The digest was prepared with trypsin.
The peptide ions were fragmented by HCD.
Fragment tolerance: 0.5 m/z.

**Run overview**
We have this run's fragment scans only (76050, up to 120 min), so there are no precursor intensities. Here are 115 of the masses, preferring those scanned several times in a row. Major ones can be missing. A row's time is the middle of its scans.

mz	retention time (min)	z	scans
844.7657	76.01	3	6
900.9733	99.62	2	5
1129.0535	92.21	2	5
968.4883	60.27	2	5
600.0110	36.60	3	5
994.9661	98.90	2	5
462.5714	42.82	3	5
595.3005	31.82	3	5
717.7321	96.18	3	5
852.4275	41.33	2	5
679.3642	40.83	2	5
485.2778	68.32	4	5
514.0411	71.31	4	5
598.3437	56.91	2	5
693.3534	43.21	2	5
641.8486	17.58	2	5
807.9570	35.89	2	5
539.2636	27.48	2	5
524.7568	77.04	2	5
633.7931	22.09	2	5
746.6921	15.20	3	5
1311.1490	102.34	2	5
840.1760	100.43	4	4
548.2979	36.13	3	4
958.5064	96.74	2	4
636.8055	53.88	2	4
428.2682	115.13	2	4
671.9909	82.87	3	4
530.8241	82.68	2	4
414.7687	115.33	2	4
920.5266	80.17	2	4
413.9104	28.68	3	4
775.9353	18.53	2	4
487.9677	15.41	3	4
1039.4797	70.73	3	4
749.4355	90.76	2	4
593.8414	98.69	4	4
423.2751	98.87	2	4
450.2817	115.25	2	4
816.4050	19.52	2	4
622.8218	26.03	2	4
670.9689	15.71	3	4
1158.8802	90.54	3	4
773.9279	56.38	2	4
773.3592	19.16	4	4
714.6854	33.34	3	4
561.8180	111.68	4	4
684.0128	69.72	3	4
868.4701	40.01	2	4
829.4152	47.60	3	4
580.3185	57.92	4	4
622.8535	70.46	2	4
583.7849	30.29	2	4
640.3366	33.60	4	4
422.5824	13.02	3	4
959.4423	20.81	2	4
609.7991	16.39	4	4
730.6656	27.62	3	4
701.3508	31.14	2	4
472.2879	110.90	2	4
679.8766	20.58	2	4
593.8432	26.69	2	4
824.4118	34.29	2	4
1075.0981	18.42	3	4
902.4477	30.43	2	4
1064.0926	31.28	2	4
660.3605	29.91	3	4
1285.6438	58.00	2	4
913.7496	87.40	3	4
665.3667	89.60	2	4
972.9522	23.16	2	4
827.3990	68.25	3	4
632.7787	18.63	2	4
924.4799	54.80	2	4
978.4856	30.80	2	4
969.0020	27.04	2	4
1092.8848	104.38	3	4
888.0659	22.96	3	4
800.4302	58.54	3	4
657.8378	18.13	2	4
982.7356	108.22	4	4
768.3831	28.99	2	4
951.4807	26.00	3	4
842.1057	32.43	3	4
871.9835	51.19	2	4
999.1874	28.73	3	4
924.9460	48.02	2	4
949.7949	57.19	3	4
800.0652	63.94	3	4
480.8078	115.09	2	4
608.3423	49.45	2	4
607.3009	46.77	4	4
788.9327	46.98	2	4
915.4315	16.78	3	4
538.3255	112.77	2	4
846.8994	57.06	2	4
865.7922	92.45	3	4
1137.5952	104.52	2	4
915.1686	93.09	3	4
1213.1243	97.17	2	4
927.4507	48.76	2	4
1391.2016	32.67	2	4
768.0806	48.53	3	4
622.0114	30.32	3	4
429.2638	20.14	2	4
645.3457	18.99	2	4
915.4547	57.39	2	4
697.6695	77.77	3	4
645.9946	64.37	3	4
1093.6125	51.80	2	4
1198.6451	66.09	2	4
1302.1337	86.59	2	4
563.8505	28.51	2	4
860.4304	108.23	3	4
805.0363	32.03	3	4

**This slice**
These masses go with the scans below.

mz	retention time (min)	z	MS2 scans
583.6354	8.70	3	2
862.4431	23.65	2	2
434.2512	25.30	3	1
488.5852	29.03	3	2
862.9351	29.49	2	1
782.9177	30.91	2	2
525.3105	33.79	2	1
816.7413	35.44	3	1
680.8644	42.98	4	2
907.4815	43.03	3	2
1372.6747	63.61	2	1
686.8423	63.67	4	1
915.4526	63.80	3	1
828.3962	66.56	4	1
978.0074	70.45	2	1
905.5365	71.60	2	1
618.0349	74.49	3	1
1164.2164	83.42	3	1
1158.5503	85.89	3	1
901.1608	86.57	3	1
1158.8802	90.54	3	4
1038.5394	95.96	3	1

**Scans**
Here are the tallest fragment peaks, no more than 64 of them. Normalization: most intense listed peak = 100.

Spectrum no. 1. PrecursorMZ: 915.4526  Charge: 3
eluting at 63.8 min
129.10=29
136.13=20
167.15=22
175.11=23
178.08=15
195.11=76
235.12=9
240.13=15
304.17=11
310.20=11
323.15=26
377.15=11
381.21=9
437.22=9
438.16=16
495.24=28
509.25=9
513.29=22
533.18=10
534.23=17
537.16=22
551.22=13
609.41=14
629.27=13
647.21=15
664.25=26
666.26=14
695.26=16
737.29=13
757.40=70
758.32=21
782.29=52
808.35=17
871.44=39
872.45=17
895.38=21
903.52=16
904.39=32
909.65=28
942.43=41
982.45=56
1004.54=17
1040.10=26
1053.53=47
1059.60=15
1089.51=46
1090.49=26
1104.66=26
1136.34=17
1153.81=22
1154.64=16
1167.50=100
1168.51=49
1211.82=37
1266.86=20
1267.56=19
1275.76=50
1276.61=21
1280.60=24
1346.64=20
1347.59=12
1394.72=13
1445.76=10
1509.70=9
Fragment matches: 195.11 [b2], 757.40 [y7], 1275.76 [y23^2], 1089.51 [y10], 942.43 [y9], 871.44 [y8], 1211.82 [y22^2], 495.24 [y5-H2O], 909.65 [parent-H2O^3], 1040.10 [y19^2], 1090.49 [y10 13C], 1104.66 [y20^2], 323.15 [b3], 175.11 [y1], 167.15 [a2], 537.16 [b5], 513.29 [y5], 758.32 [y7 13C], 136.13 [Imm-Y], 1346.64 [y12], 1136.34 [b11], 808.35 [b8], 872.45 [y8 13C], 1004.54 [y18^2], 438.16 [b4], 666.26 [b6], 609.41 [y11^2], 737.29 [b7], 1347.59 [y12 13C], 1445.76 [y13], 509.25 [a5]
Putative IDs:
- GHQDVEAAQAEYVEKFANPFPAAVR (prob. 0.99)

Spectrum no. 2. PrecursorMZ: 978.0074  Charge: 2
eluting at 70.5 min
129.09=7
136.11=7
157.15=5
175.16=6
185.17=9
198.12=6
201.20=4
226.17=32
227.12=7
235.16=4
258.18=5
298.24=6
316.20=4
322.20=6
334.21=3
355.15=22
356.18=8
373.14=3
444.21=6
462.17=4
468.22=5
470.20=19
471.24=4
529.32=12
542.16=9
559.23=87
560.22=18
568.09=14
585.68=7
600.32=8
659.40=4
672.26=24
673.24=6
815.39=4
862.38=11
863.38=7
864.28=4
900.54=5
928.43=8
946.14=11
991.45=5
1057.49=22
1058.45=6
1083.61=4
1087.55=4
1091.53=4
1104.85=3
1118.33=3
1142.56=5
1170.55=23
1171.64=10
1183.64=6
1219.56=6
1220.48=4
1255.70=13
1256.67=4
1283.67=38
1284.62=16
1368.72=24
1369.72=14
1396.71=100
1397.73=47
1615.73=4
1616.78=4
Fragment matches: 1396.71 [b12], 559.23 [y5], 1397.73 [b12 13C], 1283.67 [b11], 226.17 [b2-H2O], 672.26 [y6], 1368.72 [a12], 1170.55 [b10], 1057.49 [b9], 560.22 [y5 13C], 1284.62 [b11 13C], 1255.70 [a11], 529.32 [b9^2], 1171.64 [b10 13C], 542.16 [y5-NH3], 928.43 [b8], 600.32 [b5], 1058.45 [b9 13C], 444.21 [y4-H2O], 673.24 [y6 13C], 468.22 [b4-NH3], 1142.56 [a10], 900.54 [a8], 659.40 [a6], 815.39 [b7], 316.20 [y3-H2O], 462.17 [y4], 334.21 [y3]
Putative IDs:
- SRLQDSQIEIILPQEDA (prob. 0.99)

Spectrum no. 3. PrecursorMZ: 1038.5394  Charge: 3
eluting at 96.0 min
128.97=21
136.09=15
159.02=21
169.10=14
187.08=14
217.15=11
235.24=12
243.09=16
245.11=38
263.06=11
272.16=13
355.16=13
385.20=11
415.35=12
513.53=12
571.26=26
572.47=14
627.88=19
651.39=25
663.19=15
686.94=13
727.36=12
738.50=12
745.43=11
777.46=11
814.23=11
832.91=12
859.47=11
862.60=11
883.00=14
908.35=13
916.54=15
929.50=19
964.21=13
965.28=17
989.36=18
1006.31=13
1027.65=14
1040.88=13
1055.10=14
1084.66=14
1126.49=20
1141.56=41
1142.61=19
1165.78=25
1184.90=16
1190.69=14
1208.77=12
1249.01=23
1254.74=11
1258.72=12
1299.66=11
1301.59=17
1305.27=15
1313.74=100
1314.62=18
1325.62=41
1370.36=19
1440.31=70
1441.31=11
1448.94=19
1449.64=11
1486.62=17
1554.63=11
Fragment matches: 1313.74 [b24^2], 1440.31 [b27-H2O^2], 1141.56 [b11], 1325.62 [b13], 571.26 [b11^2], 1249.01 [b23^2], 1142.61 [b11 13C], 627.88 [b12^2], 1370.36 [b25^2], 1301.59 [y24^2], 1184.90 [b22^2], 136.09 [Imm-Y], 727.36 [b7], 1449.64 [b27^2], 217.15 [y2], 1254.74 [b12]
Putative IDs:
- ERIGGITLDADLAPGEYRPLTEEEIASVV (prob. 0.90)

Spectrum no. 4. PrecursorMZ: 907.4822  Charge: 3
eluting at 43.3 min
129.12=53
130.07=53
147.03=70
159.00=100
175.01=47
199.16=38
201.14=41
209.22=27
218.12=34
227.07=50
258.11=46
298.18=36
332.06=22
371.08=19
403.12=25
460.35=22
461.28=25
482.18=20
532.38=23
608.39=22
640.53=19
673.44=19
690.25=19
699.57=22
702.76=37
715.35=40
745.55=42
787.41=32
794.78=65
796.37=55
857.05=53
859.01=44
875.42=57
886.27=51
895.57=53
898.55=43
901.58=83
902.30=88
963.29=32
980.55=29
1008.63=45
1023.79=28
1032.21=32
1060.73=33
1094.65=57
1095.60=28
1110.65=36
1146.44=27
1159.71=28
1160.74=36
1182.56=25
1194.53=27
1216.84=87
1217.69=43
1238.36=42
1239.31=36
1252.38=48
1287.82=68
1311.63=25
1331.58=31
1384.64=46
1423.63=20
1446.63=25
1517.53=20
Fragment matches: 1216.84 [b25^2], 901.58 [parent-H2O^3], 147.03 [y1], 1287.82 [b27^2], 796.37 [b7], 857.05 [y19^2], 895.57 [b8], 129.12 [a1 or y1-H2O], 1252.38 [b26^2], 1008.63 [b9], 859.01 [b27^3], 715.35 [y16^2], 218.12 [y2], 963.29 [y21^2], 787.41 [y9], 980.55 [a9], 1159.71 [b11-NH3], 532.38 [y6], 690.25 [b13^2]
Putative IDs:
- RIVQSPDVIPADSEAGRAALAAGGEAAK (prob. 0.90)

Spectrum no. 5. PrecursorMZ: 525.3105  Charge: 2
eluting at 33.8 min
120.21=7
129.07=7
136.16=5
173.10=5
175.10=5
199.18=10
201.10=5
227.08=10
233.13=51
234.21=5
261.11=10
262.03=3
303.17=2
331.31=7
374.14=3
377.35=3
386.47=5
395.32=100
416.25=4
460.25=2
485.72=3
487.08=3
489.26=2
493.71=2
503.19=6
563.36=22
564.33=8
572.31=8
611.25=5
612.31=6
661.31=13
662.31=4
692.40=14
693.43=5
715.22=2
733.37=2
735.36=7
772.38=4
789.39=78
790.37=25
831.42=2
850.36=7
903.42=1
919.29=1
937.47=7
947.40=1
Fragment matches: 395.32 [y6^2], 789.39 [y6], 233.13 [a2], 790.37 [y6 13C], 563.36 [y4], 692.40 [y5], 261.11 [b2], 564.33 [y4 13C], 129.07 [y1-H2O], 693.43 [y5 13C], 416.25 [y3], 772.38 [y6-NH3], 487.08 [b4], 303.17 [y2], 903.42 [b7]
Putative IDs:
- FIPEFIRK (prob. 0.95)

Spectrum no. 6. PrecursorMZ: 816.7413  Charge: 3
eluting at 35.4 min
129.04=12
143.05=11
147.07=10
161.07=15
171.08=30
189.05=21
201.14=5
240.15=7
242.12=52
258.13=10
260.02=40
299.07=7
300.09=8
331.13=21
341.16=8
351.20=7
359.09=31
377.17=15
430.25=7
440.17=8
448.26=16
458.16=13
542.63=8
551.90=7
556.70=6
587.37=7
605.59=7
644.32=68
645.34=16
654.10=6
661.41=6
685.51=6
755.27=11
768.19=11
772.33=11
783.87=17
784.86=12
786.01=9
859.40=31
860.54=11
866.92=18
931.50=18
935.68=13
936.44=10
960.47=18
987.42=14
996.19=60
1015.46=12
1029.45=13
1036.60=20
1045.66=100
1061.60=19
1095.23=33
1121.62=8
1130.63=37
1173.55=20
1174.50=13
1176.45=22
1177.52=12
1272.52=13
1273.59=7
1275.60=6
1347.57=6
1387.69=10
Fragment matches: 1045.66 [y19^2], 644.32 [y6], 996.19 [y18^2], 242.12 [b3-H2O], 260.02 [b3], 1130.63 [y21^2], 1095.23 [y20^2], 359.09 [b4], 859.40 [y8], 171.08 [b2-H2O], 1176.45 [y11], 331.13 [a4], 189.05 [b2], 1173.55 [b11], 1036.60 [b20^2 or y19-H2O^2], 1061.60 [y10], 960.47 [y9], 931.50 [y17^2], 866.92 [y16^2], 448.26 [y4], 645.34 [y6 13C], 377.17 [y3], 161.07 [a2], 987.42 [y18-NH3^2 or y18-H2O^2], 458.16 [b5], 1174.50 [b11 13C], 1272.52 [b12], 129.04 [y1-H2O], 1177.52 [y11 13C], 772.33 [y7], 755.27 [y7-NH3], 860.54 [y8 13C], 258.13 [y2-H2O], 147.07 [y1], 1387.69 [b13], 440.17 [b5-H2O], 1121.62 [y21-H2O^2], 341.16 [b4-H2O], 551.90 [b10^2], 1273.59 [b12 13C], 685.51 [b13-H2O^2], 1275.60 [y12]
Putative IDs:
- TSAVVEETREAVDTTSQPVATEK (prob. 0.99)

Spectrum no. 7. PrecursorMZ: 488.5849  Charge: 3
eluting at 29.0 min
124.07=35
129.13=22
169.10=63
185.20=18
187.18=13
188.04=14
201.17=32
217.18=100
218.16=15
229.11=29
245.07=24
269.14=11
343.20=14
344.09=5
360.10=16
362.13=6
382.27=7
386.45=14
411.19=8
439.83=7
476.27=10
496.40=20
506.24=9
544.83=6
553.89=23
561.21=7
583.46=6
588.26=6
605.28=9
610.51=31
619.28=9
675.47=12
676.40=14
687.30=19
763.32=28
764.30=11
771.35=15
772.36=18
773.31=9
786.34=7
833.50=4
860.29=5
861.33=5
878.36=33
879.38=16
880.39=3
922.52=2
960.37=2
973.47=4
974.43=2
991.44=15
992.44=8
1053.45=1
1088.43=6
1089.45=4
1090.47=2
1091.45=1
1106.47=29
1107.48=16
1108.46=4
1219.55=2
Fragment matches: 217.18 [a2], 878.36 [y8], 610.51 [y11^2], 1106.47 [y10], 763.32 [y7], 245.07 [b2], 553.89 [y10^2], 129.13 [y1-H2O], 496.40 [y9^2], 879.38 [y8 13C], 1107.48 [y10 13C], 991.44 [y9], 764.30 [y7 13C], 476.27 [y4], 605.28 [y5], 992.44 [y9 13C], 439.83 [y8^2], 382.27 [y7^2], 362.13 [y3], 544.83 [y10-H2O^2], 588.26 [y5-NH3], 1088.43 [y10-H2O], 861.33 [y8-NH3], 860.29 [y8-H2O], 973.47 [y9-H2O], 974.43 [y9-H2O 13C], 1219.55 [y11]
Putative IDs:
- IMIDLDGTENKSK (prob. 0.99)

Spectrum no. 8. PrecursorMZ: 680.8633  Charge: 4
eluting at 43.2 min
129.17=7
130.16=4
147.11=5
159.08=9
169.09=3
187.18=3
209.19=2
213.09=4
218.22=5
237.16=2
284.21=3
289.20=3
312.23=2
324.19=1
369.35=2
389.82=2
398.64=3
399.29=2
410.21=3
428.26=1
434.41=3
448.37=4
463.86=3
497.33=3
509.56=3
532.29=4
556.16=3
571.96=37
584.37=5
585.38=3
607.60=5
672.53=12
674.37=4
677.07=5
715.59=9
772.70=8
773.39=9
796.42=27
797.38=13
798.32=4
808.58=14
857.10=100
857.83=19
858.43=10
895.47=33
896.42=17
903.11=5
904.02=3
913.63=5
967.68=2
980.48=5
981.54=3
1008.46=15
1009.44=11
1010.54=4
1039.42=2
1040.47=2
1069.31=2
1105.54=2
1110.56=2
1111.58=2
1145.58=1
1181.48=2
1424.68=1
The same neutral mass as scan 4, at another charge and at about the same time. Recurring here: that scan's b7, b8, b9, y1, y2, y6, y16^2 and y19^2.
Fragment matches: 857.10 [y19^2], 571.96 [y19^3 or y13^2], 895.47 [b8], 796.42 [b7], 1008.46 [b9], 808.58 [y18^2], 797.38 [b7 13C], 1009.44 [b9 13C], 858.43 [y10], 715.59 [y16^2], 584.37 [b5], 147.11 [y1], 913.63 [y20^2], 218.22 [y2], 607.60 [y14^2], 674.37 [y8], 532.29 [y6], 398.64 [b7^2], 289.20 [y3], 497.33 [b4], 1069.31 [y23^2], 967.68 [b19^2], 369.35 [b3], 1105.54 [b10]
Putative IDs:
- RIVQSPDVIPADSEAGRAALAAGGEAAK (prob. 0.99)

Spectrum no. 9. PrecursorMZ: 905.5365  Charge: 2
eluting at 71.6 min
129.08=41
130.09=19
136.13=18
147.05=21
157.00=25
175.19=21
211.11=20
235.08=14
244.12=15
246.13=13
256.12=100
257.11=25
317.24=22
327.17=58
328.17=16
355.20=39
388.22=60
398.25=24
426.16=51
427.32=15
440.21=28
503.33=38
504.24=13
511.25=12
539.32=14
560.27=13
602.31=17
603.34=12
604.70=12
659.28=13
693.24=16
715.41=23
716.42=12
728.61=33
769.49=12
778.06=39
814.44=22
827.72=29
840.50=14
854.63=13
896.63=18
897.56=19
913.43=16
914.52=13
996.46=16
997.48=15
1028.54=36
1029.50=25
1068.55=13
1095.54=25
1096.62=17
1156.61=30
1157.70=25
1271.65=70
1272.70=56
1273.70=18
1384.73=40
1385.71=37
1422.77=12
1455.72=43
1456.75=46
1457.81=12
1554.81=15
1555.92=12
Fragment matches: 256.12 [b3], 1271.65 [y12], 388.22 [y4], 327.17 [a4], 1272.70 [y12 13C], 426.16 [b5], 1456.75 [y14 13C], 1455.72 [y14], 129.08 [a2], 1384.73 [y13], 778.06 [y15^2], 355.20 [b4], 503.33 [y5], 1385.71 [y13 13C], 1028.54 [y10], 728.61 [y14^2], 1156.61 [y11], 827.72 [y16^2], 157.00 [b2], 1029.50 [y10 13C], 1157.70 [y11 13C], 1095.54 [b11], 398.25 [a5], 715.41 [y7], 317.24 [y3], 814.44 [y8], 147.05 [y1], 896.63 [parent-H2O^2], 1096.62 [b11 13C], 602.31 [y6], 996.46 [b10], 913.43 [y9], 1554.81 [y15], 427.32 [b5 13C], 539.32 [b6], 504.24 [y5 13C], 511.25 [a6], 716.42 [y7 13C], 1555.92 [y15 13C], 1422.77 [b14]
Putative IDs:
- GVVVAIDKDVVLVDAGLK (prob. 0.99)

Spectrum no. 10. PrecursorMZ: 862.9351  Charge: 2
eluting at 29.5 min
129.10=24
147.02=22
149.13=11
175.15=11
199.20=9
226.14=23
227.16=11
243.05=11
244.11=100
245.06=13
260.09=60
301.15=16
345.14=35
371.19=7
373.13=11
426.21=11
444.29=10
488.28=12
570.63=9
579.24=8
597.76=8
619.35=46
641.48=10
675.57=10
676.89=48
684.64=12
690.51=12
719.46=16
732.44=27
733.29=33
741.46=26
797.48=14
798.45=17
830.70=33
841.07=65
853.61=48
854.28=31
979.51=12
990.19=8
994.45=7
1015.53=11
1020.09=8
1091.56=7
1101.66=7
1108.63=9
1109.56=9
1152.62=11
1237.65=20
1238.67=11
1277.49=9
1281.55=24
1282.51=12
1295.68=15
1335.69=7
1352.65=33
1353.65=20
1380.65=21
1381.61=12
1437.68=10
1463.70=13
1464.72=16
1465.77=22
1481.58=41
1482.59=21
Fragment matches: 244.11 [y2], 260.09 [b2], 853.61 [parent-H2O^2], 676.89 [y11^2], 619.35 [y10^2], 1481.58 [b12], 345.14 [y3 or a3], 1352.65 [y11], 733.29 [y12^2], 741.46 [b12^2], 129.10 [y1-H2O], 1281.55 [b10], 226.14 [y2-H2O], 1465.77 [y12], 147.02 [y1], 1482.59 [b12 13C], 1380.65 [b11], 1237.65 [y10], 1353.65 [y11 13C], 1464.72 [b12-NH3], 797.48 [y13^2], 1463.70 [b12-H2O], 488.28 [b4], 1282.51 [b10 13C], 1381.61 [b11 13C], 979.51 [y8], 1152.62 [b9], 426.21 [y4-H2O], 373.13 [b3], 243.05 [b2-NH3], 1015.53 [b8], 1238.67 [y10 13C], 641.48 [b10^2], 444.29 [y4], 1108.63 [y9], 1091.56 [y9-NH3], 1335.69 [y11-NH3]
Putative IDs:
- MQLN(+0.98)EELRHEVTPK (prob. 0.99)

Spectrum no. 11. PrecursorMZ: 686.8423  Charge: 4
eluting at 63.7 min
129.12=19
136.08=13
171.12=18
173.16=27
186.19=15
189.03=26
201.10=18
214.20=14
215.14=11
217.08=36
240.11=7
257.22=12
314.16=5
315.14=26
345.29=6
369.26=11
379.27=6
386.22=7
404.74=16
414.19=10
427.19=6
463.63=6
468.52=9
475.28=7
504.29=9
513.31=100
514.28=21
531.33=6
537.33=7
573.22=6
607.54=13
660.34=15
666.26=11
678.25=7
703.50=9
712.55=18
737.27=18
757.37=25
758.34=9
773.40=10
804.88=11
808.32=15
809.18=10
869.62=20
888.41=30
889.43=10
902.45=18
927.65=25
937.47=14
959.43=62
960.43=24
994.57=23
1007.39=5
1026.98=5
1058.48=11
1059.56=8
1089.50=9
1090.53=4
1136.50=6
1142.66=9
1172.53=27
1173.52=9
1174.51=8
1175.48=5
The same neutral mass as scan 1, at another charge and at about the same time. The peaks in common include scan 1's b5, b6, b7, b8, b11, y5, y7 and y10.
Fragment matches: 513.31 [y5], 173.16 [y3^2], 757.37 [y7], 994.57 [b18^2], 514.28 [y5 13C], 869.62 [y15^2], 737.27 [b7], 404.74 [b8^2], 660.34 [y6], 808.32 [b8], 937.47 [b17^2], 136.08 [Imm-Y], 257.22 [y5^2 or y2-NH3], 666.26 [b6], 804.88 [y14^2], 369.26 [b7^2], 809.18 [b8 13C], 1089.50 [y10], 758.34 [y7 13C], 504.29 [b10^2], 537.33 [b5], 1136.50 [b11], 379.27 [y7^2], 345.29 [y3], 1007.39 [b10], 1090.53 [y10 13C]
Putative IDs:
- GHQDVEAAQAEYVEKFANPFPAAVR (prob. 0.99)

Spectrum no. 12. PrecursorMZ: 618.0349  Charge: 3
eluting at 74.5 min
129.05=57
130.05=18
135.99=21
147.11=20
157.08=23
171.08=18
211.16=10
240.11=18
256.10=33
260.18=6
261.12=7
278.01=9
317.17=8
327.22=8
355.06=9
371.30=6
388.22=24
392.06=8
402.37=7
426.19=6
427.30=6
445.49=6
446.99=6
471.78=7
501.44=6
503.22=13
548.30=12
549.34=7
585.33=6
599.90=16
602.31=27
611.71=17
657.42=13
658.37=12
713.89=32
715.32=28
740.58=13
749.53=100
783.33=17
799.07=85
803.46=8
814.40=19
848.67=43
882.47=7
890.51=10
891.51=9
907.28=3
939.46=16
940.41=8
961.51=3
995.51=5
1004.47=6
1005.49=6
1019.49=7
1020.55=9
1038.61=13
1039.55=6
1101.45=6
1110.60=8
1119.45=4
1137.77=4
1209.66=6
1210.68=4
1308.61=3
Fragment matches: no ion series assigned
Putative IDs: no reliable match

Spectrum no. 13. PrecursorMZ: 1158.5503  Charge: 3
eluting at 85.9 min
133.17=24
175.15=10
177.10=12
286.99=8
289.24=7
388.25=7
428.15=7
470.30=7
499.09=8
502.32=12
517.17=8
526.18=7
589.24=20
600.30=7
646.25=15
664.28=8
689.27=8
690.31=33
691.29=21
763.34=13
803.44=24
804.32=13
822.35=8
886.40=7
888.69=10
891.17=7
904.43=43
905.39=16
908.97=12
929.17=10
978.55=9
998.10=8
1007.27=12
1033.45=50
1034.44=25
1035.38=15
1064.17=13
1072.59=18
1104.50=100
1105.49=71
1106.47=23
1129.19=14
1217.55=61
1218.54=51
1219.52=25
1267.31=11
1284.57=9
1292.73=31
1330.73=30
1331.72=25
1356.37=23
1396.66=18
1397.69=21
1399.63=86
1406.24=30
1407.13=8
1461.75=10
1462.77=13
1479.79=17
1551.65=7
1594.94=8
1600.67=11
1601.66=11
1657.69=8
Fragment matches: 1104.50 [y10 or b11], 1217.55 [y11], 1218.54 [y11 13C], 1033.45 [y9], 904.43 [y8], 690.31 [y6], 1330.73 [y12], 1331.72 [y12 13C], 1034.44 [y9 13C], 803.44 [y7], 1356.37 [y25^2], 589.24 [y5], 1072.59 [b21^2], 1396.66 [b13 or y26-H2O^2], 905.39 [y8 13C], 646.25 [b7-H2O], 1129.19 [b22^2], 804.32 [y7 13C], 763.34 [b8], 908.97 [y17^2], 502.32 [y4], 1007.27 [b20^2], 1600.67 [b15], 1601.66 [b15 13C], 1461.75 [y13], 175.15 [y1], 664.28 [b7], 517.17 [b6], 998.10 [b20-H2O^2], 286.99 [b4], 1657.69 [b16], 499.09 [b6-H2O], 388.25 [y3], 600.30 [y11-H2O^2], 289.24 [y2], 886.40 [y8-H2O]
Putative IDs:
- GGGDETFVQGRYEGFGPNGSMIIAETLTSNVNR (prob. 0.99)

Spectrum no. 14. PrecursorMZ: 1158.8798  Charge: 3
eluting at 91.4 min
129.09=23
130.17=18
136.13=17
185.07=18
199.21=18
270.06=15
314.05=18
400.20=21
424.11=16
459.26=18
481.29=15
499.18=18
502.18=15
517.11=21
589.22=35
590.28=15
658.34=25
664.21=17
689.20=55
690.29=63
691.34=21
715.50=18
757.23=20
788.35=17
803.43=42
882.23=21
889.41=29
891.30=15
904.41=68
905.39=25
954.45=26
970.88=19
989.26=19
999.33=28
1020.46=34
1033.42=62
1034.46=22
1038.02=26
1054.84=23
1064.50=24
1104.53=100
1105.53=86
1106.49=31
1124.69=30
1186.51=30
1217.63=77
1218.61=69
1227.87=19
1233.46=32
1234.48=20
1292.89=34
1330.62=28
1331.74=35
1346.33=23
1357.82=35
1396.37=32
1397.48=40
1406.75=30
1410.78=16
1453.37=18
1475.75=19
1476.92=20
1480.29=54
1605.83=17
Fragment matches: 1104.53 [y10], 1217.63 [y11], 1218.61 [y11 13C], 904.41 [y8], 690.29 [y6], 1033.42 [y9], 803.43 [y7], 1397.48 [b13], 589.22 [y5], 1020.46 [y28^3], 1292.89 [y24^2], 1186.51 [b23^2], 1330.62 [y12], 905.39 [y8 13C], 1034.46 [y9 13C], 517.11 [b6], 691.34 [y6 13C], 499.18 [b6-H2O], 136.13 [Imm-Y], 664.21 [b7], 1605.83 [y15], 502.18 [y4], 891.30 [b9], 590.28 [y5 13C]
Putative IDs:
- GGGDETFVQGR(+0.98)YEGFGPNGSMIIAETLTSNVNR (prob. 0.25)
- GGGDETFVQGRYEGFGPN(+0.98)GSMIIAETLTSNVNR (prob. 0.10)
These differ only in where the modification sits.

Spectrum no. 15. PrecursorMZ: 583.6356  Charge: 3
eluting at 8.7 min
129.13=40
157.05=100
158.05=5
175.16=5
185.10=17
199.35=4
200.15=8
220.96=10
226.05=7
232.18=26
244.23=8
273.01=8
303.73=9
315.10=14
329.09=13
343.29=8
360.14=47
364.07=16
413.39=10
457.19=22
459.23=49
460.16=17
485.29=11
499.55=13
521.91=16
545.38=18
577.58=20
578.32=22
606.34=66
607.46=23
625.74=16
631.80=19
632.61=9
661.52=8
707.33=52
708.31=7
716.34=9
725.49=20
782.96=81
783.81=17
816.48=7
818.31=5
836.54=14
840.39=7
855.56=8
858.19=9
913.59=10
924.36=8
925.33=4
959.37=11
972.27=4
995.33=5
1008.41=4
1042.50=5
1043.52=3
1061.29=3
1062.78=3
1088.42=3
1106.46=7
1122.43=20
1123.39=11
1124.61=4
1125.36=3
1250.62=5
Fragment matches: 157.05 [a2 or y1-H2O], 782.96 [y15^2], 606.34 [y5], 707.33 [y6], 459.23 [y4], 360.14 [y3], 232.18 [y2], 607.46 [y5 13C], 457.19 [b10^2], 577.58 [parent-H2O^3], 1122.43 [y11], 725.49 [y14^2], 460.16 [y4 13C], 185.10 [b2], 521.91 [b11^2], 625.74 [y12^2], 836.54 [y7], 1123.39 [y11 13C], 913.59 [b10], 716.34 [y14-H2O^2], 303.73 [y5^2], 661.52 [y13^2], 708.31 [y6 13C], 1250.62 [y12], 818.31 [y7-H2O], 175.16 [y1], 1042.50 [b11], 1008.41 [y9], 1043.52 [b11 13C]
Putative IDs:
- AIDKAKGGGDETFVQGR (prob. 0.99)

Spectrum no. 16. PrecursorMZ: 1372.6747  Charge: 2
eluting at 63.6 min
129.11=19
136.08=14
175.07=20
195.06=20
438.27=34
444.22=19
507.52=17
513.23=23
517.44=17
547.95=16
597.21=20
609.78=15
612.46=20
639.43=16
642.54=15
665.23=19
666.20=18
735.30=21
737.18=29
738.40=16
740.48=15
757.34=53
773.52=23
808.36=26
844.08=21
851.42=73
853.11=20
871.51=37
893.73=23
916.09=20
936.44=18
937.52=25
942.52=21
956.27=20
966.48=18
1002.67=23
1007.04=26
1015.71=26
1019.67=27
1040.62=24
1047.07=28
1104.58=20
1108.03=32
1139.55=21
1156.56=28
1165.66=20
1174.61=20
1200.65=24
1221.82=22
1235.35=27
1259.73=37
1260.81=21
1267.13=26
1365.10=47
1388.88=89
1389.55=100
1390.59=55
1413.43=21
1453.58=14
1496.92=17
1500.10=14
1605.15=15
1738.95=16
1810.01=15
Same neutral mass as scan 1, at another charge and at about the same time. The peaks in common include scan 1's b7, b8, y1, y5, y7, y8, y9 and y20^2.
Fragment matches: 757.34 [y7], 871.51 [y8], 438.27 [b4], 737.18 [b7], 808.36 [b8], 937.52 [b17^2], 1200.65 [y11-NH3 or b22^2], 513.23 [y5], 942.52 [y9], 195.06 [b2], 175.07 [y1], 1104.58 [y20^2], 936.44 [b9], 136.08 [Imm-Y]
Putative IDs:
- GHQDVEAAQAEYVEKFANPFPAAVR (prob. 0.99)

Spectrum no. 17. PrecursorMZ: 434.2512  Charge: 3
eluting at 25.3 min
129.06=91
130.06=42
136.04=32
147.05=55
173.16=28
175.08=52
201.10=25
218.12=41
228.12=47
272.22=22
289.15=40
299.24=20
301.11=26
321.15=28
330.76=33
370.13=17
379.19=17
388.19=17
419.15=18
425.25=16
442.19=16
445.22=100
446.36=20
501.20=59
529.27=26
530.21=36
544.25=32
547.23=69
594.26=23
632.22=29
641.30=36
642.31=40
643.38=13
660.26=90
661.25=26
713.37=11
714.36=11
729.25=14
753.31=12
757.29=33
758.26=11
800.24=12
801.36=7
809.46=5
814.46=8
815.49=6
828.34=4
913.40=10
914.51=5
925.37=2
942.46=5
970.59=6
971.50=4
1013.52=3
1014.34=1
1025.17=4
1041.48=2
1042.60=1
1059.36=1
Fragment matches: 445.22 [y5], 129.06 [y1-H2O], 660.26 [b5], 147.05 [y1], 218.12 [y2], 289.15 [y3], 642.31 [b5-H2O], 641.30 [y7], 530.21 [y10^2], 330.76 [b5^2], 757.29 [b6], 544.25 [y6], 321.15 [y7^2], 661.25 [b5 13C], 201.10 [y2-NH3], 594.26 [y11^2], 446.36 [y5 13C], 379.19 [b6^2 or y8^2], 388.19 [y4], 643.38 [b5-H2O 13C], 758.26 [b6 13C], 913.40 [b8], 914.51 [b8 13C], 1041.48 [y10-H2O], 1042.60 [y10-H2O 13C]
Putative IDs:
- IQRFDPVGVAAK (prob. 0.99)

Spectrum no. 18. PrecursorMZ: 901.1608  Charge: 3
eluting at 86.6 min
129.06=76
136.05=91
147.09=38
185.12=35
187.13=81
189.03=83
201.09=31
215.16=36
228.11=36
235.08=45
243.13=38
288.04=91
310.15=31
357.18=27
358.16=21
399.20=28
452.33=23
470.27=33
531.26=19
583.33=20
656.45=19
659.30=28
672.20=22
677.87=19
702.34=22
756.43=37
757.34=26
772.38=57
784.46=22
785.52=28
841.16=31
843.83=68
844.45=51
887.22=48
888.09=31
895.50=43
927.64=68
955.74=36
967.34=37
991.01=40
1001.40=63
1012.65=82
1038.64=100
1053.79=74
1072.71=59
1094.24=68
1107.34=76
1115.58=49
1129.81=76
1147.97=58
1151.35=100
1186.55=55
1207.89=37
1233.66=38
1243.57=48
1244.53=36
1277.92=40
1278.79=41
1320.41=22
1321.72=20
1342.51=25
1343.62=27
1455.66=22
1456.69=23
Fragment matches: 1151.35 [y20^2], 136.05 [Imm-Y], 288.04 [b3], 189.03 [b2], 1012.65 [y18^2], 1129.81 [b20^2], 1094.24 [y19^2], 772.38 [y7], 1115.58 [y10], 1243.57 [y11], 1207.89 [y21^2], 1244.53 [y11 13C], 955.74 [y17^2], 228.11 [y2-H2O], 659.30 [y6], 1456.69 [y13 13C], 1455.66 [y13], 672.20 [y12^2], 531.26 [y5]
Putative IDs:
- GMVLNYNGK(+43.01)LLLVKDIDIQSPTAR (prob. 0.80)
- GMVLNYNGK(+43.01)LLIVKDIDIQSPTAR (prob. 0.10)
Mass alone cannot separate the I and L versions.

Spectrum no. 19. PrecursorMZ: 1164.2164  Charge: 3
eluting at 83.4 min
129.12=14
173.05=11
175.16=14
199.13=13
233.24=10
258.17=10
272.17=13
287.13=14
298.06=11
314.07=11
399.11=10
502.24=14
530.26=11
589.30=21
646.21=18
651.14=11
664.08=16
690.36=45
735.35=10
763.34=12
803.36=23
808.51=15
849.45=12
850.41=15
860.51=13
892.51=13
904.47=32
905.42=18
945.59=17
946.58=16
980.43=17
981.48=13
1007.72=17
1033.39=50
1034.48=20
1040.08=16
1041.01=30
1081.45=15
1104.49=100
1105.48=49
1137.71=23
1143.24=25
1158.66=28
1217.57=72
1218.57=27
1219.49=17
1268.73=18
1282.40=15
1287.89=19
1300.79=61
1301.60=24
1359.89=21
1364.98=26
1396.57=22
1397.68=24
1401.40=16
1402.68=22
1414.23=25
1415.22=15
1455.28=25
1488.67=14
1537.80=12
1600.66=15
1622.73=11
Against scan 13, the neutral mass is about 17.00 Da heavier. Shared peaks include scan 13's y1, y4, y5, y6, y7, y8, y9 and y11. Moved by the same mass, divided by the ion's charge: scan 13's b22^2 to 1137.71, y25^2 to 1364.98.
Fragment matches: 1104.49 [y10 or b11], 1217.57 [y11], 1300.79 [y24^2], 1033.39 [y9], 690.36 [y6], 904.47 [y8], 1218.57 [y11 13C], 1364.98 [y25^2], 1414.23 [y26^2], 1397.68 [b13 13C], 1137.71 [b22^2], 803.36 [y7], 1396.57 [b13], 589.30 [y5], 1034.48 [y9 13C], 646.21 [b7-H2O], 905.42 [y8 13C], 1007.72 [b20^2], 664.08 [b7], 1401.40 [b27^2], 1600.66 [b15], 175.16 [y1], 502.24 [y4], 287.13 [b4], 272.17 [y2-NH3], 763.34 [b8]
Putative IDs:
- GGGDETFVQGRYEGFGPN(+0.98)GSM(+15.99)IIAETLTSNVNR (prob. 0.60)
- GGGDETFVQGRYEGFGPNGSM(+15.99)IIAETLTSNVNR at M+1 (prob. 0.15)
- GGGDETFVQ(+0.98)GRYEGFGPNGSM(+15.99)IIAETLTSNVNR (prob. 0.05)

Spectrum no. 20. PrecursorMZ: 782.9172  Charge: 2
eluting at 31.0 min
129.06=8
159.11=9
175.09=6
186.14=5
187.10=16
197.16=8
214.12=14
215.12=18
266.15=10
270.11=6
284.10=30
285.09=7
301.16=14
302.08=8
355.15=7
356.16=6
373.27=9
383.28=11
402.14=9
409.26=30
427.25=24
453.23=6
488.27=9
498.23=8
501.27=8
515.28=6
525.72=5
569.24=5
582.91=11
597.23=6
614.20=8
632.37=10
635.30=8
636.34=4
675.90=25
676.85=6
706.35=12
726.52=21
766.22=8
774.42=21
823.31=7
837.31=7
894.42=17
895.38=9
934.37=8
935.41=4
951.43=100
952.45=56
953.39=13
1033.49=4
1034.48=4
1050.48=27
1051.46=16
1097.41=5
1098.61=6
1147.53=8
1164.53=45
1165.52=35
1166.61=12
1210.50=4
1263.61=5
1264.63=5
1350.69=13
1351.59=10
Fragment matches: 951.43 [y9], 952.45 [y9 13C], 1164.53 [y11], 1165.52 [y11 13C], 284.10 [b3-H2O], 1050.48 [y10], 675.90 [y13^2], 726.52 [y14^2], 215.12 [b2], 894.42 [y8], 187.10 [a2 or y2-NH3], 1051.46 [y10 13C], 1350.69 [y13], 706.35 [y6], 383.28 [b4-H2O], 582.91 [y11^2], 1351.59 [y13 13C], 632.37 [y12^2], 895.38 [y8 13C], 373.27 [a4], 488.27 [y4], 635.30 [y5], 498.23 [b5-NH3], 1147.53 [y11-NH3], 934.37 [y9-NH3], 302.08 [b3], 129.06 [y1-H2O], 197.16 [b2-H2O], 614.20 [b6], 837.31 [y7], 515.28 [b5], 597.23 [b6-NH3], 1263.61 [y12], 186.14 [y2-H2O], 525.72 [y10^2], 1264.63 [y12 13C], 636.34 [y5 13C], 935.41 [y9-NH3 13C], 1033.49 [y10-NH3]
Putative IDs:
- ITSVNVGGMAFRQGK (prob. 0.99)

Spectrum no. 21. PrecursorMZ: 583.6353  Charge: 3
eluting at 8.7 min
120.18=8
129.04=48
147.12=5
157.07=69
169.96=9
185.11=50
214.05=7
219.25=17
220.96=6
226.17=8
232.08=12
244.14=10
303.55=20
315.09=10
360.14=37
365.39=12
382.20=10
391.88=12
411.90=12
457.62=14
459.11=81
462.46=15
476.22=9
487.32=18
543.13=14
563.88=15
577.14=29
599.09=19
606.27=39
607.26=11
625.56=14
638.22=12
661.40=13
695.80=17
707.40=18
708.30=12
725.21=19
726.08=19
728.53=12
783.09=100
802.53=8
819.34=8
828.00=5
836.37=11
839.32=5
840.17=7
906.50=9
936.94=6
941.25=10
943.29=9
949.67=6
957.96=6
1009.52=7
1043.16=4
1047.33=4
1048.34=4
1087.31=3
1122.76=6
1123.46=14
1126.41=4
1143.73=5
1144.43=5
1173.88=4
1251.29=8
The same precursor as scan 15 and at about the same time. The peaks in common include that scan's y5, y5^2, y6, y7, y12^2, y13^2, y14^2 and y15^2.
Fragment matches: 783.09 [y15^2], 459.11 [y4], 157.07 [a2 or y1-H2O], 185.11 [b2], 606.27 [y5], 360.14 [y3], 303.55 [y5^2], 725.21 [y14^2], 707.40 [y6], 695.80 [b14^2], 457.62 [b10^2], 625.56 [y12^2], 661.40 [y13^2], 232.08 [y2], 607.26 [y5 13C], 836.37 [y7], 382.20 [b12^3], 476.22 [y8^2], 120.18 [Imm-F], 819.34 [y7-NH3], 214.05 [y2-H2O], 839.32 [y16^2], 1126.41 [b12-NH3]
Putative IDs:
- AIDKAKGGGDETFVQGR (prob. 0.99)

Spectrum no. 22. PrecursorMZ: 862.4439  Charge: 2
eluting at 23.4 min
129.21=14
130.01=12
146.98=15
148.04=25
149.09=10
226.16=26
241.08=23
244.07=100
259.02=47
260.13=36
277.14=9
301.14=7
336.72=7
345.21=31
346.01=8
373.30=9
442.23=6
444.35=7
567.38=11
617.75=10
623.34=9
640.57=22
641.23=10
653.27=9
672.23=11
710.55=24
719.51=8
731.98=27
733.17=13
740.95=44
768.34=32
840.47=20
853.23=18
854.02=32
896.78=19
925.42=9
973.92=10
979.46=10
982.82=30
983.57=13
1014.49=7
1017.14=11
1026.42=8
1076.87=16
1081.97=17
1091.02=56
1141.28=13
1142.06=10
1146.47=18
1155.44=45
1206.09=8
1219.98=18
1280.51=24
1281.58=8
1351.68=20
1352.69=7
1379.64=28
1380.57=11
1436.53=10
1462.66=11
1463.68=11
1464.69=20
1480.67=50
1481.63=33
Against scan 10, this peptide measures about 0.98 Da lighter. The peaks in common include that scan's b3, y1, y2, y4 and y8.
Fragment matches: 244.07 [y2], 1480.67 [b12], 740.95 [b12^2], 1481.63 [b12 13C], 345.21 [y3 or a3], 1379.64 [b11], 226.16 [y2-H2O], 710.55 [y6], 1280.51 [b10], 1464.69 [y12], 840.47 [b7-H2O], 1351.68 [y11], 853.23 [parent-H2O^2], 146.98 [y1], 129.21 [y1-H2O], 1380.57 [b11 13C], 1462.66 [b12-H2O], 979.46 [y8], 373.30 [b3], 1281.58 [b10 13C], 1014.49 [b8], 444.35 [y4], 1352.69 [y11 13C]
Putative IDs:
- MQLNEELRHEVTPK (prob. 0.99)

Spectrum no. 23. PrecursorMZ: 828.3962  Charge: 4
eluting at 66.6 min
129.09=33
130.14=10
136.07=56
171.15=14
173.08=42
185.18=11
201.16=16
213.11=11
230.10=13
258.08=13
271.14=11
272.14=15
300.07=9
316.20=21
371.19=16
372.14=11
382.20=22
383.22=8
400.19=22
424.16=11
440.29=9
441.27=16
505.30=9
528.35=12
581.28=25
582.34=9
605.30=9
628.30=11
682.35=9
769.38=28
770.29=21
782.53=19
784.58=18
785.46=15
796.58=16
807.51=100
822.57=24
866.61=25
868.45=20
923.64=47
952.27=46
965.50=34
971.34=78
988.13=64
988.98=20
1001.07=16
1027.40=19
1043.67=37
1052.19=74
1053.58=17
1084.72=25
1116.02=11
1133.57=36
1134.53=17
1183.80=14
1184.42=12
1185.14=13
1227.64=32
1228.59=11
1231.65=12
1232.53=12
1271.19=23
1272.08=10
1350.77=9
Fragment matches: 971.34 [y25^3], 1052.19 [y17^2], 988.13 [y16^2], 136.07 [Imm-Y], 923.64 [y15^2], 1133.57 [y18^2], 1227.64 [y20^2], 769.38 [y6], 866.61 [y14^2], 1271.19 [y21^2], 400.19 [b4], 382.20 [b4-H2O], 868.45 [y7], 1027.40 [b11-H2O], 441.27 [y3], 272.14 [b3], 171.15 [b2], 1184.42 [y19^2], 424.16 [y3-NH3], 682.35 [y5]
Putative IDs:
- LGTQPDSASSTYQENYEQMKALVSQLHER (prob. 0.99)

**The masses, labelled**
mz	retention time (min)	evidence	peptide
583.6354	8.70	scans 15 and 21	AIDKAKGGGDETFVQGR
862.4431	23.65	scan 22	MQLNEELRHEVTPK
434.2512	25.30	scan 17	IQRFDPVGVAAK
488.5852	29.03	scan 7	IMIDLDGTENKSK
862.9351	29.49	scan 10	MQLN(+0.98)EELRHEVTPK
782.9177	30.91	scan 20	ITSVNVGGMAFRQGK
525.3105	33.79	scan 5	FIPEFIRK
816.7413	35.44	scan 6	TSAVVEETREAVDTTSQPVATEK
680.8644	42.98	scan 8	RIVQSPDVIPADSEAGRAALAAGGEAAK
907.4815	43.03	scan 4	RIVQSPDVIPADSEAGRAALAAGGEAAK
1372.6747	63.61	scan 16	GHQDVEAAQAEYVEKFANPFPAAVR
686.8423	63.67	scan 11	GHQDVEAAQAEYVEKFANPFPAAVR
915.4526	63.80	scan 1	GHQDVEAAQAEYVEKFANPFPAAVR
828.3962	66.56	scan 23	LGTQPDSASSTYQENYEQMKALVSQLHER
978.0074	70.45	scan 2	SRLQDSQIEIILPQEDA
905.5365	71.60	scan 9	GVVVAIDKDVVLVDAGLK
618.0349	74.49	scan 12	unknown
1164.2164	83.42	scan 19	GGGDETFVQGRYEGFGPN(+0.98)GSM(+15.99)IIAETLTSNVNR (modification uncertain)
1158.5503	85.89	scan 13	GGGDETFVQGRYEGFGPNGSMIIAETLTSNVNR
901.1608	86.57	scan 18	GMVLNYNGK(+43.01)LLLVKDIDIQSPTAR (I or L uncertain)
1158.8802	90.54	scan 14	GGGDETFVQGR(+0.98)YEGFGPNGSMIIAETLTSNVNR (only a guess)
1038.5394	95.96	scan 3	ERIGGITLDADLAPGEYRPLTEEEIASVV